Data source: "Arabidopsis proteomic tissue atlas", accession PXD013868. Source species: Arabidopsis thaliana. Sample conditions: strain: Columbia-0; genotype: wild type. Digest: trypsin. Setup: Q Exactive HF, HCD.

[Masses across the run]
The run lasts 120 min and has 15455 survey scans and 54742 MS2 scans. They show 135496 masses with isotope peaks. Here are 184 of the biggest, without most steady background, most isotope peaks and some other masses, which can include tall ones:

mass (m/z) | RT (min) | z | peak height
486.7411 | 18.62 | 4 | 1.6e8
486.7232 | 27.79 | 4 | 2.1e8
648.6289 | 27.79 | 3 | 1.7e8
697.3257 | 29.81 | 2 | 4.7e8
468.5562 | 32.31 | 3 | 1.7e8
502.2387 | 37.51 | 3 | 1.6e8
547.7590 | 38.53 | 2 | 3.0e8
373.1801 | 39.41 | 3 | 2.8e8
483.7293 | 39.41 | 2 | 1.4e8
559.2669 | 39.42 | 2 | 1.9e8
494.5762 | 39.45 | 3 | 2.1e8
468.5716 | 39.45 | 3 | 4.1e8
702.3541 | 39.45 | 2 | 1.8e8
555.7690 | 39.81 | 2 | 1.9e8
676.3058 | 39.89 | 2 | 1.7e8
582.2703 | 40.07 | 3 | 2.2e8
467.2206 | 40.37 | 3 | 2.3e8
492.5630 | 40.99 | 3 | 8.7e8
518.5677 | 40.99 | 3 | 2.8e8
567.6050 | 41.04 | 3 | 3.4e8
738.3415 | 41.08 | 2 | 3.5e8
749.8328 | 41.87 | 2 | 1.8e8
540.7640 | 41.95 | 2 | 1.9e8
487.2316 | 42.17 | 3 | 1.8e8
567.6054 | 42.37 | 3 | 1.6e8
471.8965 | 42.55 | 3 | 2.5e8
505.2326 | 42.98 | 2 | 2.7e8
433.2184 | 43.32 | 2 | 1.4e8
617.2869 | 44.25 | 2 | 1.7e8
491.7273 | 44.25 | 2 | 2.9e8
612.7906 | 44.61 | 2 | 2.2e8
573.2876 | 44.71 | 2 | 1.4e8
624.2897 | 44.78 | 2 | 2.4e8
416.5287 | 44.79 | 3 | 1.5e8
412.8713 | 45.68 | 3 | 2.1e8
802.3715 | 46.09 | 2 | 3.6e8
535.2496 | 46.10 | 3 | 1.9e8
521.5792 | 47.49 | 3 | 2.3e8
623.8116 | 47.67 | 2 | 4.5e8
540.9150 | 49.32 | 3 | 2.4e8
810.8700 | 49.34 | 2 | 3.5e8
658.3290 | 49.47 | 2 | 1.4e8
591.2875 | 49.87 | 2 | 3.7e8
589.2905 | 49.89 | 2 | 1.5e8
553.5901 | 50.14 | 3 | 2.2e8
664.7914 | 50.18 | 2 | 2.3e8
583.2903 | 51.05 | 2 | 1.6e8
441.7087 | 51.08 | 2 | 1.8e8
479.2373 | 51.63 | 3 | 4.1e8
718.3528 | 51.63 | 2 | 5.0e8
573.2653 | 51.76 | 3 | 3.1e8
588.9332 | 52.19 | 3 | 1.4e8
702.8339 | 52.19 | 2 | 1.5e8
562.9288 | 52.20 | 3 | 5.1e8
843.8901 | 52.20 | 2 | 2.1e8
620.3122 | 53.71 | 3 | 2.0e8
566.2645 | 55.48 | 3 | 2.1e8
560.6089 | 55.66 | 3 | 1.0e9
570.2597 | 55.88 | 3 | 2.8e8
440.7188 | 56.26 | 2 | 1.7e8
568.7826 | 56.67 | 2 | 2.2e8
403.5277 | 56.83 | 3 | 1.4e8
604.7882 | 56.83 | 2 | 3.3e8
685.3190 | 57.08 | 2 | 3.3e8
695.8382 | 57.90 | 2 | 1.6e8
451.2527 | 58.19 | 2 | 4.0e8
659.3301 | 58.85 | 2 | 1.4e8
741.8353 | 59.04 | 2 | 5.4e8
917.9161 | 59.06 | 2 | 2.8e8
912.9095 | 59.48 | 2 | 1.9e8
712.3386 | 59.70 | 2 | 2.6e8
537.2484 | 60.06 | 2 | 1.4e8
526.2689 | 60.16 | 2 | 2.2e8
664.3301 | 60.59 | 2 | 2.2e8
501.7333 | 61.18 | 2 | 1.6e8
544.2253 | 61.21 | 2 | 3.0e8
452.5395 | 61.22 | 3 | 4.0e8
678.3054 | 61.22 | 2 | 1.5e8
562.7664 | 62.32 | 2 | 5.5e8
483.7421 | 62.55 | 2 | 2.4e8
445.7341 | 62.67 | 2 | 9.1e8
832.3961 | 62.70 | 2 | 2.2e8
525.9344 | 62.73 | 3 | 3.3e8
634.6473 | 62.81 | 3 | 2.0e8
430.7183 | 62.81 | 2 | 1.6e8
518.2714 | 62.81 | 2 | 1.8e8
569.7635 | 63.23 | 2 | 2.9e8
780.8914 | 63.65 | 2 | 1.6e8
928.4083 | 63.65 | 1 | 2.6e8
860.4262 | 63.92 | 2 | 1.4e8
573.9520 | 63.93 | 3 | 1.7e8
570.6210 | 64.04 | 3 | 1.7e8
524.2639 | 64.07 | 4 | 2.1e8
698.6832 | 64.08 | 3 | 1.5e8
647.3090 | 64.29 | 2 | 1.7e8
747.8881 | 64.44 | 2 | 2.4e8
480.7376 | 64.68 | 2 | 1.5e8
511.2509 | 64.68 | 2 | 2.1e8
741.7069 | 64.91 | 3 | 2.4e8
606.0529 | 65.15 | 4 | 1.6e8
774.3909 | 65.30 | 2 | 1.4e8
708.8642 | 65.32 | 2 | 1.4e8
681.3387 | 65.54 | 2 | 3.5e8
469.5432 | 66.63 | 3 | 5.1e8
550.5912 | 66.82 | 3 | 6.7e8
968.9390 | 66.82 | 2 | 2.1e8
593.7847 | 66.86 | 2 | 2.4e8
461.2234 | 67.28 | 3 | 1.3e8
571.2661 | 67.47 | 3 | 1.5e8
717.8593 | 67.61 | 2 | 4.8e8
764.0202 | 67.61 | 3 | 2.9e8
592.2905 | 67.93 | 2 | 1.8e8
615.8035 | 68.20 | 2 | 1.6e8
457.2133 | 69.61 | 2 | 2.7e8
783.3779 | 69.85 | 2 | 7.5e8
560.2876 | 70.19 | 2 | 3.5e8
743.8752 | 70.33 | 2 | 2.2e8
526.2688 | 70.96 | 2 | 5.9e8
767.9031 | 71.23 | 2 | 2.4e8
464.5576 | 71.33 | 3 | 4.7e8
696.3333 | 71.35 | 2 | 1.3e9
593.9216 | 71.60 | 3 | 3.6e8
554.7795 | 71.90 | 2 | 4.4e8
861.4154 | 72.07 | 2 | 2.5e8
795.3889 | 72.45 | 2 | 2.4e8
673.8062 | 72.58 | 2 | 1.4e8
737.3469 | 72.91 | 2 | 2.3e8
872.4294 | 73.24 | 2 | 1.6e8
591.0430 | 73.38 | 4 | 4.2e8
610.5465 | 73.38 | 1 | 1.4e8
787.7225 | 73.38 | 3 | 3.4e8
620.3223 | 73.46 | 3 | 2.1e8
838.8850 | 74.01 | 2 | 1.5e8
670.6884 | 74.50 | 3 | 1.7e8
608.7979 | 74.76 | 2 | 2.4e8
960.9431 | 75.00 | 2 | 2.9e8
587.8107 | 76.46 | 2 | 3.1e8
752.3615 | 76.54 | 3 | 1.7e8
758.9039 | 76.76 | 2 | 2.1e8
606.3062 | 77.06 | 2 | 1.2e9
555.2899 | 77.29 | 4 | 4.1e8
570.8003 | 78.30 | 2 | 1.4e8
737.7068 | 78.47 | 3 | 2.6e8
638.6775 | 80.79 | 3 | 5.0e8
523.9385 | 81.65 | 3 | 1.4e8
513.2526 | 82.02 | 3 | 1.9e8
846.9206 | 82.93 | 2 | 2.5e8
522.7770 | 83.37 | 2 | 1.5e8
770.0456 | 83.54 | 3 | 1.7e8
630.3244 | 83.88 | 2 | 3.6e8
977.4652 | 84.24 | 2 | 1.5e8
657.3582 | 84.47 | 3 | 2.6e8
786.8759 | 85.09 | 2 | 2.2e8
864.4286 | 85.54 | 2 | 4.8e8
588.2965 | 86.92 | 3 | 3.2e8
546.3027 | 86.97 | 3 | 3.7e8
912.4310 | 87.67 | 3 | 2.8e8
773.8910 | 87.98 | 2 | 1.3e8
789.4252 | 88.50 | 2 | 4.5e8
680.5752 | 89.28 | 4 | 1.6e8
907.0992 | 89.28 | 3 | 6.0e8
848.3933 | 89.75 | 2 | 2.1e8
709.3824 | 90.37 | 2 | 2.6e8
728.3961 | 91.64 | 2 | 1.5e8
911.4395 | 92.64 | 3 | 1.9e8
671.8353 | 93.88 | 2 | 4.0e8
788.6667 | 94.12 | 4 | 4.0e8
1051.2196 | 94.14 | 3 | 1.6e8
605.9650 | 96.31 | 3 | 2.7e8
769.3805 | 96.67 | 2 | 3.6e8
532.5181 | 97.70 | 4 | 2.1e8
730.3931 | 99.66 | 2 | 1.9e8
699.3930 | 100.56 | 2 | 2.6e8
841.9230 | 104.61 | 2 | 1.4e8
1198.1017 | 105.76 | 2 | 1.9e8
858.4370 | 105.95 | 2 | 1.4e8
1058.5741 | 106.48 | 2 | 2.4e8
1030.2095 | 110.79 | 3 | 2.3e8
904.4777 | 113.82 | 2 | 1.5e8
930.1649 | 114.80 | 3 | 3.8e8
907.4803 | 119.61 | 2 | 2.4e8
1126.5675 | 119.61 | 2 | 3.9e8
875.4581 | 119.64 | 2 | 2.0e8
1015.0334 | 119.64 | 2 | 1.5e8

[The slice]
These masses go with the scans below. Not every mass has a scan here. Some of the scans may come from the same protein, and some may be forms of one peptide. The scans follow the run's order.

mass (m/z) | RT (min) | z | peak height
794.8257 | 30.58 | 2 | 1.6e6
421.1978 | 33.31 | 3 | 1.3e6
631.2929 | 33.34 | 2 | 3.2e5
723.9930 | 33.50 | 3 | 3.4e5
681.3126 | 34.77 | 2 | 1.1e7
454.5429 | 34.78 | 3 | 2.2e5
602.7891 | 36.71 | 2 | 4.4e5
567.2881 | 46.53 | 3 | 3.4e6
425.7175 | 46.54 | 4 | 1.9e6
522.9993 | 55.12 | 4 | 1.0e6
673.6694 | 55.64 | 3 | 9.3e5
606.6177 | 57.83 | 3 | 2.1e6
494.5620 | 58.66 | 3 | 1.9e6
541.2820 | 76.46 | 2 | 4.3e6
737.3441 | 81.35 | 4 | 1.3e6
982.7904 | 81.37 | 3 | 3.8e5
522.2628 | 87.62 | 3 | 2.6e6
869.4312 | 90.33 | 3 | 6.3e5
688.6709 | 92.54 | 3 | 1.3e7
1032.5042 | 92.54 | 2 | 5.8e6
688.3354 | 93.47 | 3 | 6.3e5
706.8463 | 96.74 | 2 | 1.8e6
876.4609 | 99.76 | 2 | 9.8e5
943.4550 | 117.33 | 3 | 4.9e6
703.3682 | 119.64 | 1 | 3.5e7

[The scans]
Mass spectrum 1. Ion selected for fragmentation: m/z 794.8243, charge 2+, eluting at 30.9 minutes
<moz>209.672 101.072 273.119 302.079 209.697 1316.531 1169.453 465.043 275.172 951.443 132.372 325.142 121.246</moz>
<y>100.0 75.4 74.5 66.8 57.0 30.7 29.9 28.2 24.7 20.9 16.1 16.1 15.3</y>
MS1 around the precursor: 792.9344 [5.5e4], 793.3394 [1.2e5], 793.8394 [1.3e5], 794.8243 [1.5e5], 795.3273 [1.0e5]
Candidate: SGQFSEM[Oxidation]EDASEGAK
Certainty: low
Protein: E3 ubiquitin-protein ligase HOS1 (HOS1, Q84JU6), if the peptide is right
Fragment ions:
mz,ion
275.17,y3
1169.45,y11
1316.53,y12
273.12,b3
101.07,imm Q

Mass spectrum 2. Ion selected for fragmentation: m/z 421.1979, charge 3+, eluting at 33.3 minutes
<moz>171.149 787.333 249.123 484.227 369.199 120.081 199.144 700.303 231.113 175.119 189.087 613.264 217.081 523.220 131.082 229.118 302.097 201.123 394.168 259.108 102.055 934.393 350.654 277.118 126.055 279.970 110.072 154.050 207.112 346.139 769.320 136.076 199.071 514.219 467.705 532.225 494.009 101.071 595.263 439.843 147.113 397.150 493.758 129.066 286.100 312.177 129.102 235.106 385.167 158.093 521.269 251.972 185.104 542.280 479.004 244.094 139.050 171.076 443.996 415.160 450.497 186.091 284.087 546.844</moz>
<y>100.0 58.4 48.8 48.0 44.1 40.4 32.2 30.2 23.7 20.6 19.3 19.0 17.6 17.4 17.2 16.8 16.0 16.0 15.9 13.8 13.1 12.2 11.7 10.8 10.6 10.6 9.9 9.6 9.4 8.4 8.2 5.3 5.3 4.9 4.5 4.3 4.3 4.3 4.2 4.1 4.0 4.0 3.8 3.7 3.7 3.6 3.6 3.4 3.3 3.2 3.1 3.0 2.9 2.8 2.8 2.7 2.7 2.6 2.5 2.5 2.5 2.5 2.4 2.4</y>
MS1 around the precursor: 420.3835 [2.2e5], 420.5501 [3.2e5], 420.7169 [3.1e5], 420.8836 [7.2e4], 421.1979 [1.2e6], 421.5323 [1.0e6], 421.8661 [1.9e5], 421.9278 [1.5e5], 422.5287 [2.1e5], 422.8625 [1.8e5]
Candidate: VVEFSSEN[Deamidated]GHR
Certainty: very high
Protein: WEB family protein At5g16730, chloroplastic (At5g16730, Q9LFE4)
Fragment ions:
mz,ion
175.12,y1
312.18,y2
369.20,y3
185.10,y3(2+)
484.23,y4
613.26,y5
700.30,y6
350.65,y6(2+)
787.33,y7
394.17,y7(2+)
934.39,y8
467.71,y8(2+)
532.23,y9(2+)
199.14,b2
158.09,y1-NH3
595.26,y5-H2O
769.32,y7-H2O
385.17,y7-H2O(2+)
523.22,y9-H2O(2+)
171.15,a2
189.09,internal SE-CO
199.07,internal SE-H2O
201.12,internal VE-CO
207.11,internal FS-CO
217.08,internal SE
229.12,internal VE
235.11,internal FS
249.12,internal EF-CO
259.11,internal EF-H2O
277.12,internal EF
284.09,internal EN[Deamidated]G-H2O
302.10,internal EN[Deamidated]G
102.06,imm E
110.07,imm H
120.08,imm F

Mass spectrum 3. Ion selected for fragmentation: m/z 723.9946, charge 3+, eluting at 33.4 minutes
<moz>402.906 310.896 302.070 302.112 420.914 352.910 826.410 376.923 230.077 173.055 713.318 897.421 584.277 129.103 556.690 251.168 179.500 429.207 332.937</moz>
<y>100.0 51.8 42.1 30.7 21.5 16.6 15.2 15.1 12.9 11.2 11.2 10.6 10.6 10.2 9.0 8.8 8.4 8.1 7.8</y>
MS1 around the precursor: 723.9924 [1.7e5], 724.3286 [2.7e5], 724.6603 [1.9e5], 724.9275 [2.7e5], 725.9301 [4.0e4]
Candidate: DGGDNSADGKENLALEHENGK
Certainty: high
Protein: BRCT domain-containing protein At4g02110 (At4g02110, O04251)
Fragment ions:
mz,ion
584.28,y5
713.32,y6
826.41,y7
173.06,b2
230.08,b3
129.10,y1-H2O
429.21,y4-H2O

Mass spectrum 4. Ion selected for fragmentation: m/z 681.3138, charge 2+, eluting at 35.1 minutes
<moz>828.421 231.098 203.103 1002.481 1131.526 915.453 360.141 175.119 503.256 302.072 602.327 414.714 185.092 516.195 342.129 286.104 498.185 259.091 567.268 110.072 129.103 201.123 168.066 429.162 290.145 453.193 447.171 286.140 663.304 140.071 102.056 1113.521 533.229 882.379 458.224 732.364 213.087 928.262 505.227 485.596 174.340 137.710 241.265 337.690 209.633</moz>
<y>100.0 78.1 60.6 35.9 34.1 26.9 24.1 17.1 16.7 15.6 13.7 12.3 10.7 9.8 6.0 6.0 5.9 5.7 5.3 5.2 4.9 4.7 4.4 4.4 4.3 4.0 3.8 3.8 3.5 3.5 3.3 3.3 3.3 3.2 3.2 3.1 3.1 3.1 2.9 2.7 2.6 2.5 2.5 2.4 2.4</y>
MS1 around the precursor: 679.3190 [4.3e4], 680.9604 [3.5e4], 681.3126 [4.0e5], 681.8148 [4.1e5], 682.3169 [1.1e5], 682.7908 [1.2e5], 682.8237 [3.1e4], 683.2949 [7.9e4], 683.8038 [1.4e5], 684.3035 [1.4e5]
Candidate: TEESSPEVNVDR
Certainty: very high
Protein: E3 ubiquitin-protein ligase HOS1 (HOS1, Q84JU6)
Fragment ions:
mz,ion
175.12,y1
290.15,y2
503.26,y4
602.33,y5
828.42,y7
414.71,y7(2+)
915.45,y8
458.22,y8(2+)
1002.48,y9
1131.53,y10
231.10,b2
360.14,b3
447.17,b4
1113.52,y10-H2O
213.09,b2-H2O
342.13,b3-H2O
429.16,b4-H2O
516.20,b5-H2O
203.10,a2
185.09,internal SP
259.09,internal EE
102.06,imm E

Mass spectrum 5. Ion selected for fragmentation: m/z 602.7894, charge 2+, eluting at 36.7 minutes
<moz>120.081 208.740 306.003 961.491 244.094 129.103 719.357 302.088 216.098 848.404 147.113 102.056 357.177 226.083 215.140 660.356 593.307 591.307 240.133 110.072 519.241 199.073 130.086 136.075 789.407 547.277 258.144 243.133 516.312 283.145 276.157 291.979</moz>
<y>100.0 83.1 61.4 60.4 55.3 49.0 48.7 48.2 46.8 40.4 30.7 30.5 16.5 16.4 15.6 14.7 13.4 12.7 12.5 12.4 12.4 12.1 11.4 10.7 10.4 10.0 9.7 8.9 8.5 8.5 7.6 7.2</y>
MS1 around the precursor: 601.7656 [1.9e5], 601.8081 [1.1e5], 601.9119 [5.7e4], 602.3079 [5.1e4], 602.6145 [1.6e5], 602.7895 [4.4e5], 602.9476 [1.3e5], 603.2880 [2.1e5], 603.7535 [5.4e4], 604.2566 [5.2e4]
Candidate: NELETVNEEK
Certainty: high
Protein: WEB family protein At3g02930, chloroplastic (At3g02930, Q9M8T5)
Fragment ions:
mz,ion
147.11,y1
276.16,y2
519.24,y4
719.36,y6
848.40,y7
961.49,y8
244.09,b2
357.18,b3
129.10,y1-H2O
130.09,y1-NH3
258.14,y2-H2O
226.08,b2-H2O
216.10,a2
215.14,internal EL-CO
243.13,internal EL
102.06,imm E

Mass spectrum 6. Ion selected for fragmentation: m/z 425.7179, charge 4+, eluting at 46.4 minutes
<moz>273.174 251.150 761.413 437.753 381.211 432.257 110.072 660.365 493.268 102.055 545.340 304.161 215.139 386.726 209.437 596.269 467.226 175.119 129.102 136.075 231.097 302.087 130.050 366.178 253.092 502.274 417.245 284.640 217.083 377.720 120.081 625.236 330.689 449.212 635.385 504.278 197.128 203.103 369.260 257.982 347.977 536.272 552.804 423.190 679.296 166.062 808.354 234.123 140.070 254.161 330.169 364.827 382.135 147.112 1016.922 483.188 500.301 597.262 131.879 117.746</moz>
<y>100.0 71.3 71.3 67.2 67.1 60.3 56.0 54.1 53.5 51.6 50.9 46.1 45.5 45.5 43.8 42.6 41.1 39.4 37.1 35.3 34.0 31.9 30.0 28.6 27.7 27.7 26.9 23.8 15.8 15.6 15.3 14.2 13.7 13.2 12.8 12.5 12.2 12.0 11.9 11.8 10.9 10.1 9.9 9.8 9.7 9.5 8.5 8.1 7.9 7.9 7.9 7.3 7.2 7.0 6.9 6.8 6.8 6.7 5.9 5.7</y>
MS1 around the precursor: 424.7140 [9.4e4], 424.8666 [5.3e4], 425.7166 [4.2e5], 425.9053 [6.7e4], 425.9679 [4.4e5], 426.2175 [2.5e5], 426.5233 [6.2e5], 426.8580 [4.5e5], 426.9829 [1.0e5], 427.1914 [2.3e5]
Candidate: LHDTETEITDLKER
Certainty: very high
Protein: WEB family protein At5g16730, chloroplastic (At5g16730, Q9LFE4)
Fragment ions:
mz,ion
175.12,y1
304.16,y2
432.26,y3
545.34,y4
273.17,y4(2+)
660.37,y5
330.69,y5(2+)
761.41,y6
381.21,y6(2+)
437.75,y7(2+)
502.27,y8(2+)
552.80,y9(2+)
251.15,b2
366.18,b3
467.23,b4
596.27,b5
493.27,y8-H2O(2+)
449.21,b4-H2O
808.35,b7-H2O
197.13,internal IT-H2O
203.10,internal TE-CO
215.14,internal IT
217.08,internal DT
231.10,internal TE
253.09,internal HD
330.17,internal ITD
102.06,imm E
110.07,imm H

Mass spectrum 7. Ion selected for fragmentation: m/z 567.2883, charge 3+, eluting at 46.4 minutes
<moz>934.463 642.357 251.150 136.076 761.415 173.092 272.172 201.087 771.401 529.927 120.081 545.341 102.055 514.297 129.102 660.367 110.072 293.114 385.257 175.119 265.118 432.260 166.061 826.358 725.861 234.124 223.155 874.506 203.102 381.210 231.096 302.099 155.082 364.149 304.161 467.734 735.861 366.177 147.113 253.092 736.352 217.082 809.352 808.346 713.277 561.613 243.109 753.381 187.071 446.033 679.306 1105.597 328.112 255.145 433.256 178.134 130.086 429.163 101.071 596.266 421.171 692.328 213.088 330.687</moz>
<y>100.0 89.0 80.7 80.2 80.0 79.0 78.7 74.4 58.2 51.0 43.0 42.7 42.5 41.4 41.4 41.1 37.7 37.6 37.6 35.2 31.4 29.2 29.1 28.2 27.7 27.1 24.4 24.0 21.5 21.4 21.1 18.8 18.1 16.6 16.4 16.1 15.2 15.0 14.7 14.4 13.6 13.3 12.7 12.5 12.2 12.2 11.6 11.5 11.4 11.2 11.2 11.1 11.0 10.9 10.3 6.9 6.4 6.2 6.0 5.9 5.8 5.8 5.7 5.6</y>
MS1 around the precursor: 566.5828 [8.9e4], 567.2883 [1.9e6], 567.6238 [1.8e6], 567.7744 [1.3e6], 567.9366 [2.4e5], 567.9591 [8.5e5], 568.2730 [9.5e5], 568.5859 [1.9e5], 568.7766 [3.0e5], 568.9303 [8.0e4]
Same neutral mass as scan 6, at another charge and at about the same time. Shared peaks include scan 6's y1, y2, y3, y4, y5, y5(2+), y6 and y6(2+).
Candidate: LHDTETEITDLKER
Certainty: very high
Protein: WEB family protein At5g16730, chloroplastic (At5g16730, Q9LFE4)
Fragment ions:
mz,ion
175.12,y1
304.16,y2
432.26,y3
545.34,y4
660.37,y5
330.69,y5(2+)
761.42,y6
381.21,y6(2+)
874.51,y7
251.15,b2
366.18,b3
596.27,b5
826.36,b7
642.36,y5-H2O
679.31,b6-H2O
808.35,b7-H2O
223.16,a2
561.61,prec-NH3(3+)
102.06,imm E
110.07,imm H
809.35,b7-H2O M+1

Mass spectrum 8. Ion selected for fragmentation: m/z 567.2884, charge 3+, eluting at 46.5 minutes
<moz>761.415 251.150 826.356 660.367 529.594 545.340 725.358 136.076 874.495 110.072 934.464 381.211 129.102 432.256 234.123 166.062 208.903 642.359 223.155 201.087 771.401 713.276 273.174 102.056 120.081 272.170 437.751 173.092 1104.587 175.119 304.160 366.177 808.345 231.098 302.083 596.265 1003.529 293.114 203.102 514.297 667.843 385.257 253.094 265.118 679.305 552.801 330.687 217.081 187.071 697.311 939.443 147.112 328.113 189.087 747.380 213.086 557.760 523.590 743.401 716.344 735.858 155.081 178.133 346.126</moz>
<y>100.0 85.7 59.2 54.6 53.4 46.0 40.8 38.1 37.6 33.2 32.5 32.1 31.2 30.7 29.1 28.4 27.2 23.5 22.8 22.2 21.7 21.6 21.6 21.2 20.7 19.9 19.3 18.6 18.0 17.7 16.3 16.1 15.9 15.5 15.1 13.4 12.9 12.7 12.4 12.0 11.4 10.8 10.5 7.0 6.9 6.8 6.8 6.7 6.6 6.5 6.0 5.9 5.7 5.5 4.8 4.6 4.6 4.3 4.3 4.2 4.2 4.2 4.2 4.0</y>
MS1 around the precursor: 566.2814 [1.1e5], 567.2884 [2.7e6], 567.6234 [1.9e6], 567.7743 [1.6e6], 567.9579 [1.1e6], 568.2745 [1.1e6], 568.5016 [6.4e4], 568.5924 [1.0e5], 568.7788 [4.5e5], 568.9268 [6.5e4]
The same precursor as scan 7 and at about the same time. Recurring here: scan 7's y2, y3, y4, y5, y5(2+), y6, y6(2+) and y7.
Candidate: LHDTETEITDLKER
Certainty: very high
Protein: WEB family protein At5g16730, chloroplastic (At5g16730, Q9LFE4)
Fragment ions:
mz,ion
175.12,y1
304.16,y2
432.26,y3
545.34,y4
273.17,y4(2+)
660.37,y5
330.69,y5(2+)
761.42,y6
381.21,y6(2+)
874.50,y7
437.75,y7(2+)
1104.59,y9
552.80,y9(2+)
667.84,y11(2+)
725.36,y12(2+)
529.59,y13(3+)
251.15,b2
366.18,b3
596.27,b5
697.31,b6
826.36,b7
939.44,b8
642.36,y5-H2O
743.40,y6-H2O
716.34,y12-H2O(2+)
679.31,b6-H2O
808.35,b7-H2O
223.16,a2
189.09,internal DT-CO
203.10,internal TE-CO
213.09,internal TE-H2O
217.08,internal DT
231.10,internal TE
253.09,internal HD
328.11,internal DTE-H2O
346.13,internal DTE
102.06,imm E
110.07,imm H

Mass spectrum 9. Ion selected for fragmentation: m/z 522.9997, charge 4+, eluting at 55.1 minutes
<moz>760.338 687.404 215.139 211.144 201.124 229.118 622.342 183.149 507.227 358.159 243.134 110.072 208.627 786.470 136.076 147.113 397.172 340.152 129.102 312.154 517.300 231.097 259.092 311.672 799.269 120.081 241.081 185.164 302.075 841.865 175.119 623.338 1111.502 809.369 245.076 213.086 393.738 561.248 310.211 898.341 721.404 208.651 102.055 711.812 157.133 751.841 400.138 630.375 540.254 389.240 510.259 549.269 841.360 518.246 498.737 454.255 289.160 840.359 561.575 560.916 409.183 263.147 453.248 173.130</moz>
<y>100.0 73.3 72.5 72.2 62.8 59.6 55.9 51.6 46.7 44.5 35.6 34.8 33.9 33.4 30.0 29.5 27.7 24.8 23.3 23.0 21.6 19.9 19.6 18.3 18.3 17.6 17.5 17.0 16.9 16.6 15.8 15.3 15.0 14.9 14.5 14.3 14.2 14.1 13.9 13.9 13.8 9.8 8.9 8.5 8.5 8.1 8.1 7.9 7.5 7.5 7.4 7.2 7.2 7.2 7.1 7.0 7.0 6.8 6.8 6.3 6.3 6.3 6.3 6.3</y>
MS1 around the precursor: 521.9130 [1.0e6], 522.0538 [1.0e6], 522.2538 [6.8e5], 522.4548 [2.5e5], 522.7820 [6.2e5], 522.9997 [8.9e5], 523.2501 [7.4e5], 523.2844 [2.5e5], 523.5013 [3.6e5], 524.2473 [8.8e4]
Candidate: LEDIVPSSHN[Deamidated]C[Carbamidomethyl]DVPHVNR
Certainty: very high
Protein: Eukaryotic translation initiation factor 5A-2 (ELF5A-2, Q93VP3) (or a close relative)
Fragment ions:
mz,ion
175.12,y1
289.16,y2
263.15,y4(2+)
622.34,y5
311.67,y5(2+)
721.40,y6
498.74,y8(2+)
1111.50,y9
711.81,y12(2+)
760.34,y13(2+)
507.23,y13(3+)
540.25,y14(3+)
243.13,b2
358.16,b3
340.15,b3-H2O
215.14,a2
310.21,internal IVP
312.15,internal DVP
409.18,internal PSSH
102.06,imm E
110.07,imm H

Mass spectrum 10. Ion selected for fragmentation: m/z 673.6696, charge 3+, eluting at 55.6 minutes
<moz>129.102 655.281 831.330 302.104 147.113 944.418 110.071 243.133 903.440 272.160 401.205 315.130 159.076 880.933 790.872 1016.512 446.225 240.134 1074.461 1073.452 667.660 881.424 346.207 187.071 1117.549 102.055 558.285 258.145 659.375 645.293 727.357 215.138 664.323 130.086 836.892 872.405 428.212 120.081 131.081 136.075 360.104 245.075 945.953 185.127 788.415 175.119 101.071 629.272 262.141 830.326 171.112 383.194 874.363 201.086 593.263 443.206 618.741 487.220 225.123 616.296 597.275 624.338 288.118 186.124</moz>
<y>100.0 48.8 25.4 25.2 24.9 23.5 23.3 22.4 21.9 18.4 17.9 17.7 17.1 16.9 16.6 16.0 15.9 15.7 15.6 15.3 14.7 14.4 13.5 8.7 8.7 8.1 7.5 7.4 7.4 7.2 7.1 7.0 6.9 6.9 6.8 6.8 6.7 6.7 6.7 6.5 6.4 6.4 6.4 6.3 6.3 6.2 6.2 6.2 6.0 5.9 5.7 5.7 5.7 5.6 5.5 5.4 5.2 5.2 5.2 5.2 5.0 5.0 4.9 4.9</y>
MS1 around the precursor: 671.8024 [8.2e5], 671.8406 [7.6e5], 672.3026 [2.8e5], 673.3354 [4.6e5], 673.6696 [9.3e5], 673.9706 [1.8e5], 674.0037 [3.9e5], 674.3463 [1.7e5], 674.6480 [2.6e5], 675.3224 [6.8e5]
Candidate: KEAEEASEKLDEALEAQK via the M+1 peak
Certainty: very high
Protein: WEB family protein At3g02930, chloroplastic (At3g02930, Q9M8T5)
Fragment ions:
mz,ion
147.11,y1
346.21,y3
659.38,y6
788.42,y7
903.44,y8
1016.51,y9
880.93,y16(2+)
258.15,b2
874.36,b8
558.29,b10(2+)
836.89,b15(2+)
872.41,b16(2+)
129.10,y1-H2O
130.09,y1-NH3
240.13,b2-H2O
667.66,prec-NH3(3+)
288.12,internal EAS
101.07,imm Q
102.06,imm E

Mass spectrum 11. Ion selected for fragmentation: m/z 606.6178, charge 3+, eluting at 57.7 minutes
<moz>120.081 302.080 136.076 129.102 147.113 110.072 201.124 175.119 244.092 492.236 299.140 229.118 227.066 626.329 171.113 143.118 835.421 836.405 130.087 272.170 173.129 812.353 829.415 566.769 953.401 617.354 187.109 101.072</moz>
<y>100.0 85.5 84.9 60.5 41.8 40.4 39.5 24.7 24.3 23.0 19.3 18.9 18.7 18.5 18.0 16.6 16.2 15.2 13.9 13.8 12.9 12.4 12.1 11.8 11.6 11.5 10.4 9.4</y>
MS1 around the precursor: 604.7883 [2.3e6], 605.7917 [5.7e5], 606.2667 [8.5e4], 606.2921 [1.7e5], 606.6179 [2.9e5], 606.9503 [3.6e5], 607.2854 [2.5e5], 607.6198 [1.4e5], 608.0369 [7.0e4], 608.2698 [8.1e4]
Candidate: unassigned

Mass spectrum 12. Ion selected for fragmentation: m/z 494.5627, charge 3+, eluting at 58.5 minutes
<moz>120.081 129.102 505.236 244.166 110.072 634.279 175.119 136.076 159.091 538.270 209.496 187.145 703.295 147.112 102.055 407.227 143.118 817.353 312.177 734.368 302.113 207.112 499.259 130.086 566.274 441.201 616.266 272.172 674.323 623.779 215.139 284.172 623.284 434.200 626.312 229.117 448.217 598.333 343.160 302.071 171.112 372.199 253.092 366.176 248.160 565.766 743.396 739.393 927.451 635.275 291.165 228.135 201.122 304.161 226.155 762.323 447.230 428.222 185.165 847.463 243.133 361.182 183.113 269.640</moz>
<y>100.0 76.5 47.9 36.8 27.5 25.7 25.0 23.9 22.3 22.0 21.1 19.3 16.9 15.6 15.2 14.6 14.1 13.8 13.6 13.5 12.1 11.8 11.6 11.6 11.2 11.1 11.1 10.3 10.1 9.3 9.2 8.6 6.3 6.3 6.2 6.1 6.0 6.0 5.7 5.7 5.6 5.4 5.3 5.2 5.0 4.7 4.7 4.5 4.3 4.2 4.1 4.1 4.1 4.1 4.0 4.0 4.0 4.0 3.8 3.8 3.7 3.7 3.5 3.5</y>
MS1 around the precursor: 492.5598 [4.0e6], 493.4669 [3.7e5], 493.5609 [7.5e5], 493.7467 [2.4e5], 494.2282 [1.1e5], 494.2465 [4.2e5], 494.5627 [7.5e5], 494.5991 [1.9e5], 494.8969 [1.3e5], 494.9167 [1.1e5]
Candidate: none found

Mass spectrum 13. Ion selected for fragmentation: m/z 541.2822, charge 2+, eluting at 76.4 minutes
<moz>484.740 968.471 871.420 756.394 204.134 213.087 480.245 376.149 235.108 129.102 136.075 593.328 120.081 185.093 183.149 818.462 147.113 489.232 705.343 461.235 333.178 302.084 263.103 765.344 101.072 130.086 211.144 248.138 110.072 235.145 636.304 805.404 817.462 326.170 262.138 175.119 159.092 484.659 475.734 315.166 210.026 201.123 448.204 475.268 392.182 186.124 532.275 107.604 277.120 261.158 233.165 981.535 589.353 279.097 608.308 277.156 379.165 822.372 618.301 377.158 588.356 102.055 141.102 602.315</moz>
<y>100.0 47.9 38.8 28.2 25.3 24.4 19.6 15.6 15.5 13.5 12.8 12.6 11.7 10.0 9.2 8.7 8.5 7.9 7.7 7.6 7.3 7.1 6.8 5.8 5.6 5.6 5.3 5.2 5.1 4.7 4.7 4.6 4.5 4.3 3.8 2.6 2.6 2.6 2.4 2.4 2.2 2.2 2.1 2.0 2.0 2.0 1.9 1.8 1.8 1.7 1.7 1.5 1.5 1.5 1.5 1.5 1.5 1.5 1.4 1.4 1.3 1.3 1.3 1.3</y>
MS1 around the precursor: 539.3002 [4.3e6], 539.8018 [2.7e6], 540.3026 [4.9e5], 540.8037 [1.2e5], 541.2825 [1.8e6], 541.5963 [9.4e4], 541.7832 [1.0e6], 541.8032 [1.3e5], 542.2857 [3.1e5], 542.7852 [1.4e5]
Candidate: IPDYLFEGK
Certainty: very high
Protein: Receptor-like kinase TMK2 (TMK2, Q9FYK0)
Fragment ions:
mz,ion
147.11,y1
204.13,y2
333.18,y3
480.25,y4
593.33,y5
756.39,y6
871.42,y7
968.47,y8
484.74,y8(2+)
211.14,b2
326.17,b3
489.23,b4
602.32,b5
129.10,y1-H2O
130.09,y1-NH3
186.12,y2-H2O
315.17,y3-H2O
475.73,y8-H2O(2+)
183.15,a2
532.28,prec-H2O(2+)
185.09,internal PD-CO
213.09,internal PD
233.17,internal LF-CO
261.16,internal LF
277.12,internal FE
277.16,internal YL
279.10,internal DY
376.15,internal PDY
392.18,internal DYL
636.30,internal PDYLF
765.34,internal PDYLFE
102.06,imm E
120.08,imm F
136.08,imm Y

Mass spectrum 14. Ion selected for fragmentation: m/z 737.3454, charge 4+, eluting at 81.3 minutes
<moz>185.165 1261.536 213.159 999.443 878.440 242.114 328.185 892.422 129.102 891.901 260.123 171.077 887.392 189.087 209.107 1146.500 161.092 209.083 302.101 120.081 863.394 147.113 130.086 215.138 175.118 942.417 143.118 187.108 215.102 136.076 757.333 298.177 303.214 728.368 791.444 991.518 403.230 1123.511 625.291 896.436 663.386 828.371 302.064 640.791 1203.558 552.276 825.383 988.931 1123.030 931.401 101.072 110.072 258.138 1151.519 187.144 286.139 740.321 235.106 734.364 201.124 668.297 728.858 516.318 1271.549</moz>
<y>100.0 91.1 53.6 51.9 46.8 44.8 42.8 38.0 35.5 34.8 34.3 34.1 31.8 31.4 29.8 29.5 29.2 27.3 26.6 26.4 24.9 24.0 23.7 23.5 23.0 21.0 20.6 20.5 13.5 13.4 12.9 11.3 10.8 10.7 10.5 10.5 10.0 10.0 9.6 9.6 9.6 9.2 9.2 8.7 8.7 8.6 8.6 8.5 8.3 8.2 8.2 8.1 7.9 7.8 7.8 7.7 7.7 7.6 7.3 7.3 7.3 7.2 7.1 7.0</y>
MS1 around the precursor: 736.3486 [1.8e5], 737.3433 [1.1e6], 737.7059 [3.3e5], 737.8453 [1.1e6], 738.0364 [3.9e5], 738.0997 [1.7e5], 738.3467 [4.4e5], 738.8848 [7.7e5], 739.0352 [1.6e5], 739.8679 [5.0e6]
Candidate: TSAVDVEGIVNHVETDEC[Carbamidomethyl]VSAC[Carbamidomethyl]GVDRK
Certainty: high
Protein: PAR1 protein (At3g54040, A0A1I9LQ94)
Fragment ions:
mz,ion
147.11,y1
303.21,y2
734.36,y6
892.42,y8
991.52,y9
1151.52,y10
640.79,y11(2+)
931.40,y16(2+)
1123.03,y20(2+)
863.39,y23(3+)
189.09,b2
260.12,b3
129.10,y1-H2O
130.09,y1-NH3
740.32,y13-NH3(2+)
171.08,b2-H2O
242.11,b3-H2O
825.38,b16-NH3(2+)
161.09,a2
286.14,internal AVD
110.07,imm H

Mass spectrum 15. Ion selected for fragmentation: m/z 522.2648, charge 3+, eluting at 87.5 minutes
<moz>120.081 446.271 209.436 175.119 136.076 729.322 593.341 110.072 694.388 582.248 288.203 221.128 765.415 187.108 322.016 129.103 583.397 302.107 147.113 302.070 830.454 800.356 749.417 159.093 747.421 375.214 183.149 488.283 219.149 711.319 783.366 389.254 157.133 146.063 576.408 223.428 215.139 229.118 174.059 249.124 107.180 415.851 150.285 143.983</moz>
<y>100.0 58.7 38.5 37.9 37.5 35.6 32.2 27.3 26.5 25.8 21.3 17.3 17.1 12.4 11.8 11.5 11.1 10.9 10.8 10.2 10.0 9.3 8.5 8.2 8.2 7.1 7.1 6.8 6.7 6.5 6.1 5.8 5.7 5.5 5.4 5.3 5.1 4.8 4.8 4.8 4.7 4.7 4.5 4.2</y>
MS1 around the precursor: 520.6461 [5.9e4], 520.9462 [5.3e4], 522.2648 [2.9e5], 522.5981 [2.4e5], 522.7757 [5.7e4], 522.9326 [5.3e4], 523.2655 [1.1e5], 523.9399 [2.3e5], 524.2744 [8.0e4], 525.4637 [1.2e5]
Candidate: HTIDDFAATFGITR
Certainty: very high
Protein: E3 ubiquitin-protein ligase HOS1 (HOS1, Q84JU6)
Fragment ions:
mz,ion
175.12,y1
389.25,y3
446.27,y4
593.34,y5
694.39,y6
582.25,b5
729.32,b6
800.36,b7
747.42,y7-H2O
215.14,internal TI
221.13,internal TF-CO
229.12,internal ID
249.12,internal TF
110.07,imm H
120.08,imm F

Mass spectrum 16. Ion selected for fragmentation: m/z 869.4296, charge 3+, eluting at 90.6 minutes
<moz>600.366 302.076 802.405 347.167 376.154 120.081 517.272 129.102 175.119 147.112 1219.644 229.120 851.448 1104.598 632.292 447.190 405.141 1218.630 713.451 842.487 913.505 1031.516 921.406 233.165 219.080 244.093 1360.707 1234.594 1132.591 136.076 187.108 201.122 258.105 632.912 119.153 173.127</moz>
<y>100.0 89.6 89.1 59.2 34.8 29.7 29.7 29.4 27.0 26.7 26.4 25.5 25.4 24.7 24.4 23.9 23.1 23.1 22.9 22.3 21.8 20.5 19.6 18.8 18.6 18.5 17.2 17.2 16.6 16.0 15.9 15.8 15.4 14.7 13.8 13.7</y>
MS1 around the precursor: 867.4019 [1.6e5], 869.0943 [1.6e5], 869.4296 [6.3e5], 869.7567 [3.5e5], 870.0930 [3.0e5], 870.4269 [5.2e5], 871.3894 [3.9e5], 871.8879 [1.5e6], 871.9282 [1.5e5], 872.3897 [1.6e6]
Candidate: unidentified

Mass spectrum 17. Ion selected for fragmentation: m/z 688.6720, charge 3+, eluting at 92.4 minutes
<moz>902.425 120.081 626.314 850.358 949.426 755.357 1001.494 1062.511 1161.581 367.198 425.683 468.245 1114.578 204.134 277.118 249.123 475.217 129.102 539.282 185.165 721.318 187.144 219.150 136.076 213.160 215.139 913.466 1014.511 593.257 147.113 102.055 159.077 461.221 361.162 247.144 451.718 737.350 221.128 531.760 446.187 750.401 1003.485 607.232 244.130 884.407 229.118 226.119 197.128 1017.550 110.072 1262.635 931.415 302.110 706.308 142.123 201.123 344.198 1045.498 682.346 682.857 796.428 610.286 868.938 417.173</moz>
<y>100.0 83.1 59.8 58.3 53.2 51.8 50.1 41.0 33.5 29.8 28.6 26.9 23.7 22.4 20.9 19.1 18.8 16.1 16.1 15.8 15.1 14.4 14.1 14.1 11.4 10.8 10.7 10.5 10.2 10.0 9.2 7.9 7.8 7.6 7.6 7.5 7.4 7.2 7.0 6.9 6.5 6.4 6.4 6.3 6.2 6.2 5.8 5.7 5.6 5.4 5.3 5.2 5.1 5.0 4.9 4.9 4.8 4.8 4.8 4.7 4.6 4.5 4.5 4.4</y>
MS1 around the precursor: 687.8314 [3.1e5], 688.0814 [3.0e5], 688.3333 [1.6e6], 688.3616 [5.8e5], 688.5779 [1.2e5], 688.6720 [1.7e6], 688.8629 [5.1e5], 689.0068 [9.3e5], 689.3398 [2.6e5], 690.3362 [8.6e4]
Candidate: DKSDFQEVLVFESATYGK via the M+1 peak
Certainty: very high
Protein: Spermine synthase (SPMS, Q94BN2)
Fragment ions:
mz,ion
147.11,y1
204.13,y2
367.20,y3
468.25,y4
539.28,y5
626.31,y6
755.36,y7
902.43,y8
451.72,y8(2+)
1001.49,y9
1114.58,y10
244.13,b2
446.19,b4
593.26,b5
721.32,b6
361.16,b6(2+)
850.36,b7
425.68,b7(2+)
949.43,b8
475.22,b8(2+)
1062.51,b9
531.76,b9(2+)
1161.58,b10
129.10,y1-H2O
737.35,y7-H2O
884.41,y8-H2O
226.12,b2-H2O
417.17,b7-NH3(2+)
931.42,b8-H2O
159.08,internal SA
185.17,internal VL-CO
201.12,internal EV-CO
213.16,internal VL
219.15,internal VF-CO
229.12,internal EV
247.14,internal VF
249.12,internal FE-CO
277.12,internal FE
102.06,imm E
120.08,imm F
136.08,imm Y

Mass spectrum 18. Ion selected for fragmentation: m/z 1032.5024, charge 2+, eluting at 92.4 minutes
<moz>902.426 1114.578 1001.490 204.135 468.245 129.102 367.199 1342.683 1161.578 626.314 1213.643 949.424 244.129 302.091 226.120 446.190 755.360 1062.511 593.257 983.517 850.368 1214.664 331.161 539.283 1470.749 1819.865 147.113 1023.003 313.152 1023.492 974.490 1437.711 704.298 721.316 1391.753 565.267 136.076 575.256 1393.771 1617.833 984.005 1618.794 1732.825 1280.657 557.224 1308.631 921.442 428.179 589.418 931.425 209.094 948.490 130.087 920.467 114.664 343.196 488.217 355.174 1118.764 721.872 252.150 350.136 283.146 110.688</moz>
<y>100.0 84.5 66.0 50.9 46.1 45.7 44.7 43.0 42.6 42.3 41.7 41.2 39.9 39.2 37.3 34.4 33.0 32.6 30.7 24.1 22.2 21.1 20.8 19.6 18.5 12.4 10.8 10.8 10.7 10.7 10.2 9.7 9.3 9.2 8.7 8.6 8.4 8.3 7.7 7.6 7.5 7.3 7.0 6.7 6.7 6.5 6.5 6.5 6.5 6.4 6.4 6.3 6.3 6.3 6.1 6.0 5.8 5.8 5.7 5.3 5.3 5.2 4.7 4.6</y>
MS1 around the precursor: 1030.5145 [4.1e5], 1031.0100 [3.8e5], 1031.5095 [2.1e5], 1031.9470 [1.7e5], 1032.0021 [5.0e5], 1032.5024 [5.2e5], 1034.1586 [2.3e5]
Candidate: DKSDFQEVLVFESATYGK via the M+1 peak
Certainty: very high
Protein: Spermine synthase (SPMS, Q94BN2)
Fragment ions:
mz,ion
147.11,y1
204.14,y2
367.20,y3
468.25,y4
539.28,y5
626.31,y6
755.36,y7
902.43,y8
1001.49,y9
1114.58,y10
1213.64,y11
1342.68,y12
1470.75,y13
1617.83,y14
1732.83,y15
1819.87,y16
974.49,y17(2+)
244.13,b2
331.16,b3
446.19,b4
593.26,b5
721.32,b6
850.37,b7
949.42,b8
1062.51,b9
1161.58,b10
1308.63,b11
129.10,y1-H2O
130.09,y1-NH3
226.12,b2-H2O
313.15,b3-H2O
428.18,b4-H2O
704.30,b6-NH3
931.43,b8-H2O
921.44,b16-H2O(2+)
1280.66,a11
1023.00,prec-H2O(2+)
1023.49,prec-NH3(2+)
350.14,internal SDF
136.08,imm Y

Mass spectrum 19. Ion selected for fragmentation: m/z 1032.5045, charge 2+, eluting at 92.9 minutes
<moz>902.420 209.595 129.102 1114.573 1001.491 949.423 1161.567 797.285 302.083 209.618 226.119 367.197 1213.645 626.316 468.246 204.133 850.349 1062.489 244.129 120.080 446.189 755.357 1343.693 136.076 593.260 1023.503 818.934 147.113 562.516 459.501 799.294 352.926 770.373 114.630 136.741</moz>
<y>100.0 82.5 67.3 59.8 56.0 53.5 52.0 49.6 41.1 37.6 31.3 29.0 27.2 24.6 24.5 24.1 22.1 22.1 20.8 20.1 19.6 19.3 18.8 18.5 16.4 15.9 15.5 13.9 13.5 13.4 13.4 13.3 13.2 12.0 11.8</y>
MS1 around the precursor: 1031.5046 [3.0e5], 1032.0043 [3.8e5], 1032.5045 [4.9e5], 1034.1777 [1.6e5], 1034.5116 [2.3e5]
Candidate: DKSDFQEVLVFESATYGK via the M+1 peak
Certainty: very high
Protein: Spermine synthase (SPMS, Q94BN2)
Fragment ions:
mz,ion
147.11,y1
204.13,y2
367.20,y3
468.25,y4
626.32,y6
755.36,y7
902.42,y8
1001.49,y9
1114.57,y10
1213.65,y11
244.13,b2
446.19,b4
593.26,b5
850.35,b7
949.42,b8
1161.57,b10
129.10,y1-H2O
226.12,b2-H2O
1023.50,prec-NH3(2+)
120.08,imm F
136.08,imm Y

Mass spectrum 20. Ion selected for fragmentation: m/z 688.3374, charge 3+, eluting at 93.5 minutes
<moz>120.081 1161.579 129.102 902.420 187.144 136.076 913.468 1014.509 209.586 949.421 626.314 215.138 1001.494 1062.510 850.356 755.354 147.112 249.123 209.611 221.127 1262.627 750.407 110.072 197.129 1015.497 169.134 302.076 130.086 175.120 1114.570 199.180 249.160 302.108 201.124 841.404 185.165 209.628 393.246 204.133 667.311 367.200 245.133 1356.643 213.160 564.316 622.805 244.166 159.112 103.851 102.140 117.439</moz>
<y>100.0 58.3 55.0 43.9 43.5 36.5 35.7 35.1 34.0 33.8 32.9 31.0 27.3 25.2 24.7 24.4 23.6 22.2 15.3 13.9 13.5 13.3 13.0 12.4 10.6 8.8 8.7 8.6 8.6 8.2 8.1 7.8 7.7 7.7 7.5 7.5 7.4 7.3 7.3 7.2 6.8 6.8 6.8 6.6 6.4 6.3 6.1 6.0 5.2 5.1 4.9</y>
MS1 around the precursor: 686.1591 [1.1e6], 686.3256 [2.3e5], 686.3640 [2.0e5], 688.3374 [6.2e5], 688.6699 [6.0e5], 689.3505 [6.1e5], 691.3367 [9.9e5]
Candidate: DKSDFQEVLVFESATYGK
Certainty: very high
Protein: Spermine synthase (SPMS, Q94BN2)
Fragment ions:
mz,ion
147.11,y1
204.13,y2
367.20,y3
626.31,y6
755.35,y7
902.42,y8
1001.49,y9
1114.57,y10
850.36,b7
949.42,b8
1062.51,b9
1161.58,b10
129.10,y1-H2O
130.09,y1-NH3
185.17,internal VL-CO
213.16,internal VL
120.08,imm F
136.08,imm Y

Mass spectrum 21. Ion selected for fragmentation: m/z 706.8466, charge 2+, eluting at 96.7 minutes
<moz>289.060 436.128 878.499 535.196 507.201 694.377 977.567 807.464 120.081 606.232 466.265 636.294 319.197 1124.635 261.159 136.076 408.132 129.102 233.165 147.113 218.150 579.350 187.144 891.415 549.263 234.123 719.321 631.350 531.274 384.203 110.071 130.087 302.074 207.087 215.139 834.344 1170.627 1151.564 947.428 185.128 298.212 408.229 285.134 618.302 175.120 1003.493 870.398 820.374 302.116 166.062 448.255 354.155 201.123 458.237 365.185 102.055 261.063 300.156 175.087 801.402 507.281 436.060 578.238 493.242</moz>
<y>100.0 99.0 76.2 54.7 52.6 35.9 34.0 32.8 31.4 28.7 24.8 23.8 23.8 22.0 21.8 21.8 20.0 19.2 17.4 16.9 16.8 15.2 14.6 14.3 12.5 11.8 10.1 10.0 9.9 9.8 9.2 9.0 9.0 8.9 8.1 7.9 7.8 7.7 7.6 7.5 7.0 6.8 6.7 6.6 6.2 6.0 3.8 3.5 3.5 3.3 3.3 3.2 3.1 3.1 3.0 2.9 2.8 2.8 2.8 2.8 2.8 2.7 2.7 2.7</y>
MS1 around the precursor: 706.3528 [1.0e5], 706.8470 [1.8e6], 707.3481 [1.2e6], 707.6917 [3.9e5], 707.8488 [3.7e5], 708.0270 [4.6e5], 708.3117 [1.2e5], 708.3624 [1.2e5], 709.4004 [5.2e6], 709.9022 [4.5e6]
Candidate: C[Trioxidation]HFVAIDIFTAK
Certainty: high
Protein: Eukaryotic translation initiation factor 5A-2 (ELF5A-2, Q93VP3)
Fragment ions:
mz,ion
147.11,y1
218.15,y2
319.20,y3
466.27,y4
579.35,y5
694.38,y6
807.46,y7
878.50,y8
977.57,y9
1124.64,y10
631.35,y11(2+)
289.06,b2
436.13,b3
535.20,b4
606.23,b5
719.32,b6
834.34,b7
947.43,b8
129.10,y1-H2O
130.09,y1-NH3
201.12,y2-NH3
448.26,y4-H2O
261.06,a2
408.13,a3
507.20,a4
578.24,a5
185.13,internal AI
233.17,internal IF-CO
261.16,internal IF
285.13,internal HF
300.16,internal AID
384.20,internal HFV
110.07,imm H
120.08,imm F

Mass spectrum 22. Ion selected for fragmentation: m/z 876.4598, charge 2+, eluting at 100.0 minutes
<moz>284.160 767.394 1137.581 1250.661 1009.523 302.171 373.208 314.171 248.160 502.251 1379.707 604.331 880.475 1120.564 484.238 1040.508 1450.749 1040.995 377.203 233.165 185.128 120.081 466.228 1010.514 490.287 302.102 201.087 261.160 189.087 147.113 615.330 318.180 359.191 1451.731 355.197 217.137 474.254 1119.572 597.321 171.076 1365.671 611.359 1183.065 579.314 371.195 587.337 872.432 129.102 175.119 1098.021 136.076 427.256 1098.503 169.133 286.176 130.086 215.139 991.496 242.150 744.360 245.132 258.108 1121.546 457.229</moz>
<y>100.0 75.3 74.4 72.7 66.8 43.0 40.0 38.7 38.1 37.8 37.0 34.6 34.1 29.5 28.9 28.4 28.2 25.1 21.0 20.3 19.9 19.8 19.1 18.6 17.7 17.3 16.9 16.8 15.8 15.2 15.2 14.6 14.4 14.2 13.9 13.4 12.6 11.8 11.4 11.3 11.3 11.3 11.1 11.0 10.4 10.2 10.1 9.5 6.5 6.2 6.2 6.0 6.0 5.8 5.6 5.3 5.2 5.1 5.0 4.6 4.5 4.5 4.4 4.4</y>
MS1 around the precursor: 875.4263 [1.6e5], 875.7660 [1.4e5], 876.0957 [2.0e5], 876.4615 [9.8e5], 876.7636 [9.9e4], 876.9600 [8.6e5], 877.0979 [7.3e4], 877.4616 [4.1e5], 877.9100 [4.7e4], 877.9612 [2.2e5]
Candidate: STLAELQEIYNLETK
Certainty: very high
Protein: E3 ubiquitin-protein ligase HOS1 (HOS1, Q84JU6)
Fragment ions:
mz,ion
147.11,y1
248.16,y2
377.20,y3
490.29,y4
604.33,y5
767.39,y6
880.48,y7
1009.52,y8
1137.58,y9
1250.66,y10
1379.71,y11
1450.75,y12
189.09,b2
302.17,b3
373.21,b4
502.25,b5
615.33,b6
872.43,b8
129.10,y1-H2O
130.09,y1-NH3
359.19,y3-H2O
1119.57,y9-H2O
171.08,b2-H2O
284.16,b3-H2O
355.20,b4-H2O
484.24,b5-H2O
597.32,b6-H2O
474.25,a5
587.34,a6
185.13,internal LA
201.09,internal AE
215.14,internal TL
242.15,internal LQ
258.11,internal QE
286.18,internal TLA
314.17,internal LAE
371.20,internal ELQ
427.26,internal LAEL
136.08,imm Y

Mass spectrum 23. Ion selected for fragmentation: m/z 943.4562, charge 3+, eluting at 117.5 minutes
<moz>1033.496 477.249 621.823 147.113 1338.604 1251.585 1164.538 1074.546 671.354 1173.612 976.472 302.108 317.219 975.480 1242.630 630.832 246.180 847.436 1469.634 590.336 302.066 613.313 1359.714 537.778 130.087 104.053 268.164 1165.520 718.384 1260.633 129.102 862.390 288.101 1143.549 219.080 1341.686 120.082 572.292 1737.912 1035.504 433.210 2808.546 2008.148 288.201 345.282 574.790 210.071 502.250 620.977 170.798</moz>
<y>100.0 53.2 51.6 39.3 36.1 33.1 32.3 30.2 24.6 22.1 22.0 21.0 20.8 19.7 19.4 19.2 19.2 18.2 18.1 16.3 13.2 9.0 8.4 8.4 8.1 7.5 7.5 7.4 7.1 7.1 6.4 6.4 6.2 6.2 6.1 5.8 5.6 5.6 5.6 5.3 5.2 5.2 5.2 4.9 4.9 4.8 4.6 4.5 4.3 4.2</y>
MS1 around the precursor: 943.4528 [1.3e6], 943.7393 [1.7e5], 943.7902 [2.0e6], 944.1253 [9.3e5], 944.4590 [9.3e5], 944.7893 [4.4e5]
Candidate: LGFDEGKDIVVSVMSSMGEEQIC[Carbamidomethyl]AVK
Certainty: very high
Protein: Eukaryotic translation initiation factor 5A-2 (ELF5A-2, Q93VP3)
Fragment ions:
mz,ion
147.11,y1
246.18,y2
317.22,y3
477.25,y4
590.34,y5
718.38,y6
847.44,y7
976.47,y8
1033.50,y9
1164.54,y10
1251.59,y11
1338.60,y12
1469.63,y13
433.21,b4
862.39,b8
975.48,b9
1074.55,b10
537.78,b10(2+)
1173.61,b11
1260.63,b12
630.83,b12(2+)
1359.71,b13
129.10,y1-H2O
130.09,y1-NH3
1242.63,b12-H2O
621.82,b12-H2O(2+)
1341.69,b13-H2O
671.35,b13-H2O(2+)
219.08,internal MS
104.05,imm M
120.08,imm F

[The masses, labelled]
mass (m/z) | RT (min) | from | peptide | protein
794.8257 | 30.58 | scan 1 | SGQFSEM[Oxidation]EDASEGAK (uncertain) | HOS1, if the peptide is right
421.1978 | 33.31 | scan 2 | VVEFSSEN[Deamidated]GHR | At5g16730
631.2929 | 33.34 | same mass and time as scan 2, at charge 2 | VVEFSSEN[Deamidated]GHR | At5g16730
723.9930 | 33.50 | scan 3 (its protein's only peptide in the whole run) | DGGDNSADGKENLALEHENGK | At4g02110 (rests on one peptide)
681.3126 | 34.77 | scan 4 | TEESSPEVNVDR | HOS1
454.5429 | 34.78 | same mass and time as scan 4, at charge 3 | TEESSPEVNVDR | HOS1
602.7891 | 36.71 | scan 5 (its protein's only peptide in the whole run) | NELETVNEEK | At3g02930 (rests on one peptide)
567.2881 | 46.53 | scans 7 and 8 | LHDTETEITDLKER | At5g16730
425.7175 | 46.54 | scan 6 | LHDTETEITDLKER | At5g16730
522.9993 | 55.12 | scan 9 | LEDIVPSSHN[Deamidated]C[Carbamidomethyl]DVPHVNR | ELF5A-2 (or a close relative)
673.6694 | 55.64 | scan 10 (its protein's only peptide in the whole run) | KEAEEASEKLDEALEAQK via the M+1 peak | At3g02930 (rests on one peptide)
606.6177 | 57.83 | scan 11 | no label | -
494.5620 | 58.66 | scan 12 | no label | -
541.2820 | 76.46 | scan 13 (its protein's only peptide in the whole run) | IPDYLFEGK | TMK2 (rests on one peptide)
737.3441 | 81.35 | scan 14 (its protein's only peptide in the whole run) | TSAVDVEGIVNHVETDEC[Carbamidomethyl]VSAC[Carbamidomethyl]GVDRK | PAR1 protein (A0A1I9LQ94) (rests on one peptide)
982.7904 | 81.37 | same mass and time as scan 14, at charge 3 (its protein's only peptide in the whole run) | TSAVDVEGIVNHVETDEC[Carbamidomethyl]VSAC[Carbamidomethyl]GVDRK | PAR1 protein (A0A1I9LQ94) (rests on one peptide)
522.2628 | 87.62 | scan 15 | HTIDDFAATFGITR | HOS1
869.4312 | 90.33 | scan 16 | no label | -
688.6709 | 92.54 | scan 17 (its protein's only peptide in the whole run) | DKSDFQEVLVFESATYGK via the M+1 peak | SPMS (rests on one peptide)
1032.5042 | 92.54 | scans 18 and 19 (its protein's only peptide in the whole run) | DKSDFQEVLVFESATYGK via the M+1 peak | SPMS (rests on one peptide)
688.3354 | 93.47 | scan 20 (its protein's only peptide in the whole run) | DKSDFQEVLVFESATYGK | SPMS (rests on one peptide)
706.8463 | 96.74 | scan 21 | C[Trioxidation]HFVAIDIFTAK | ELF5A-2
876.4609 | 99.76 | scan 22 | STLAELQEIYNLETK | HOS1
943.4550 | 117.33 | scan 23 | LGFDEGKDIVVSVMSSMGEEQIC[Carbamidomethyl]AVK | ELF5A-2
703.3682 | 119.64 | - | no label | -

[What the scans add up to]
- Scans 2, 6, 7 and 8: 2 peptides of WEB family protein At5g16730, chloroplastic (At5g16730, Q9LFE4). These scans cover residues 361-374 and 691-701 of its 853 residues.
- Scans 4, 15 and 22: 3 peptides of E3 ubiquitin-protein ligase HOS1 (HOS1, Q84JU6). These scans cover residues 197-211, 417-430 and 799-810 of its 927 residues. Scan 1 may belong here too.
- Scans 5 and 10: 2 peptides of WEB family protein At3g02930, chloroplastic (At3g02930, Q9M8T5). These scans cover residues 122-139 and 404-413 of its 806 residues.
- Scans 9, 21 and 23: 3 peptides of Eukaryotic translation initiation factor 5A-2 (ELF5A-2, Q93VP3). These scans cover residues 57-68, 70-87 and 128-153 of its 159 residues. 1 of the peptides could also come from a close relative.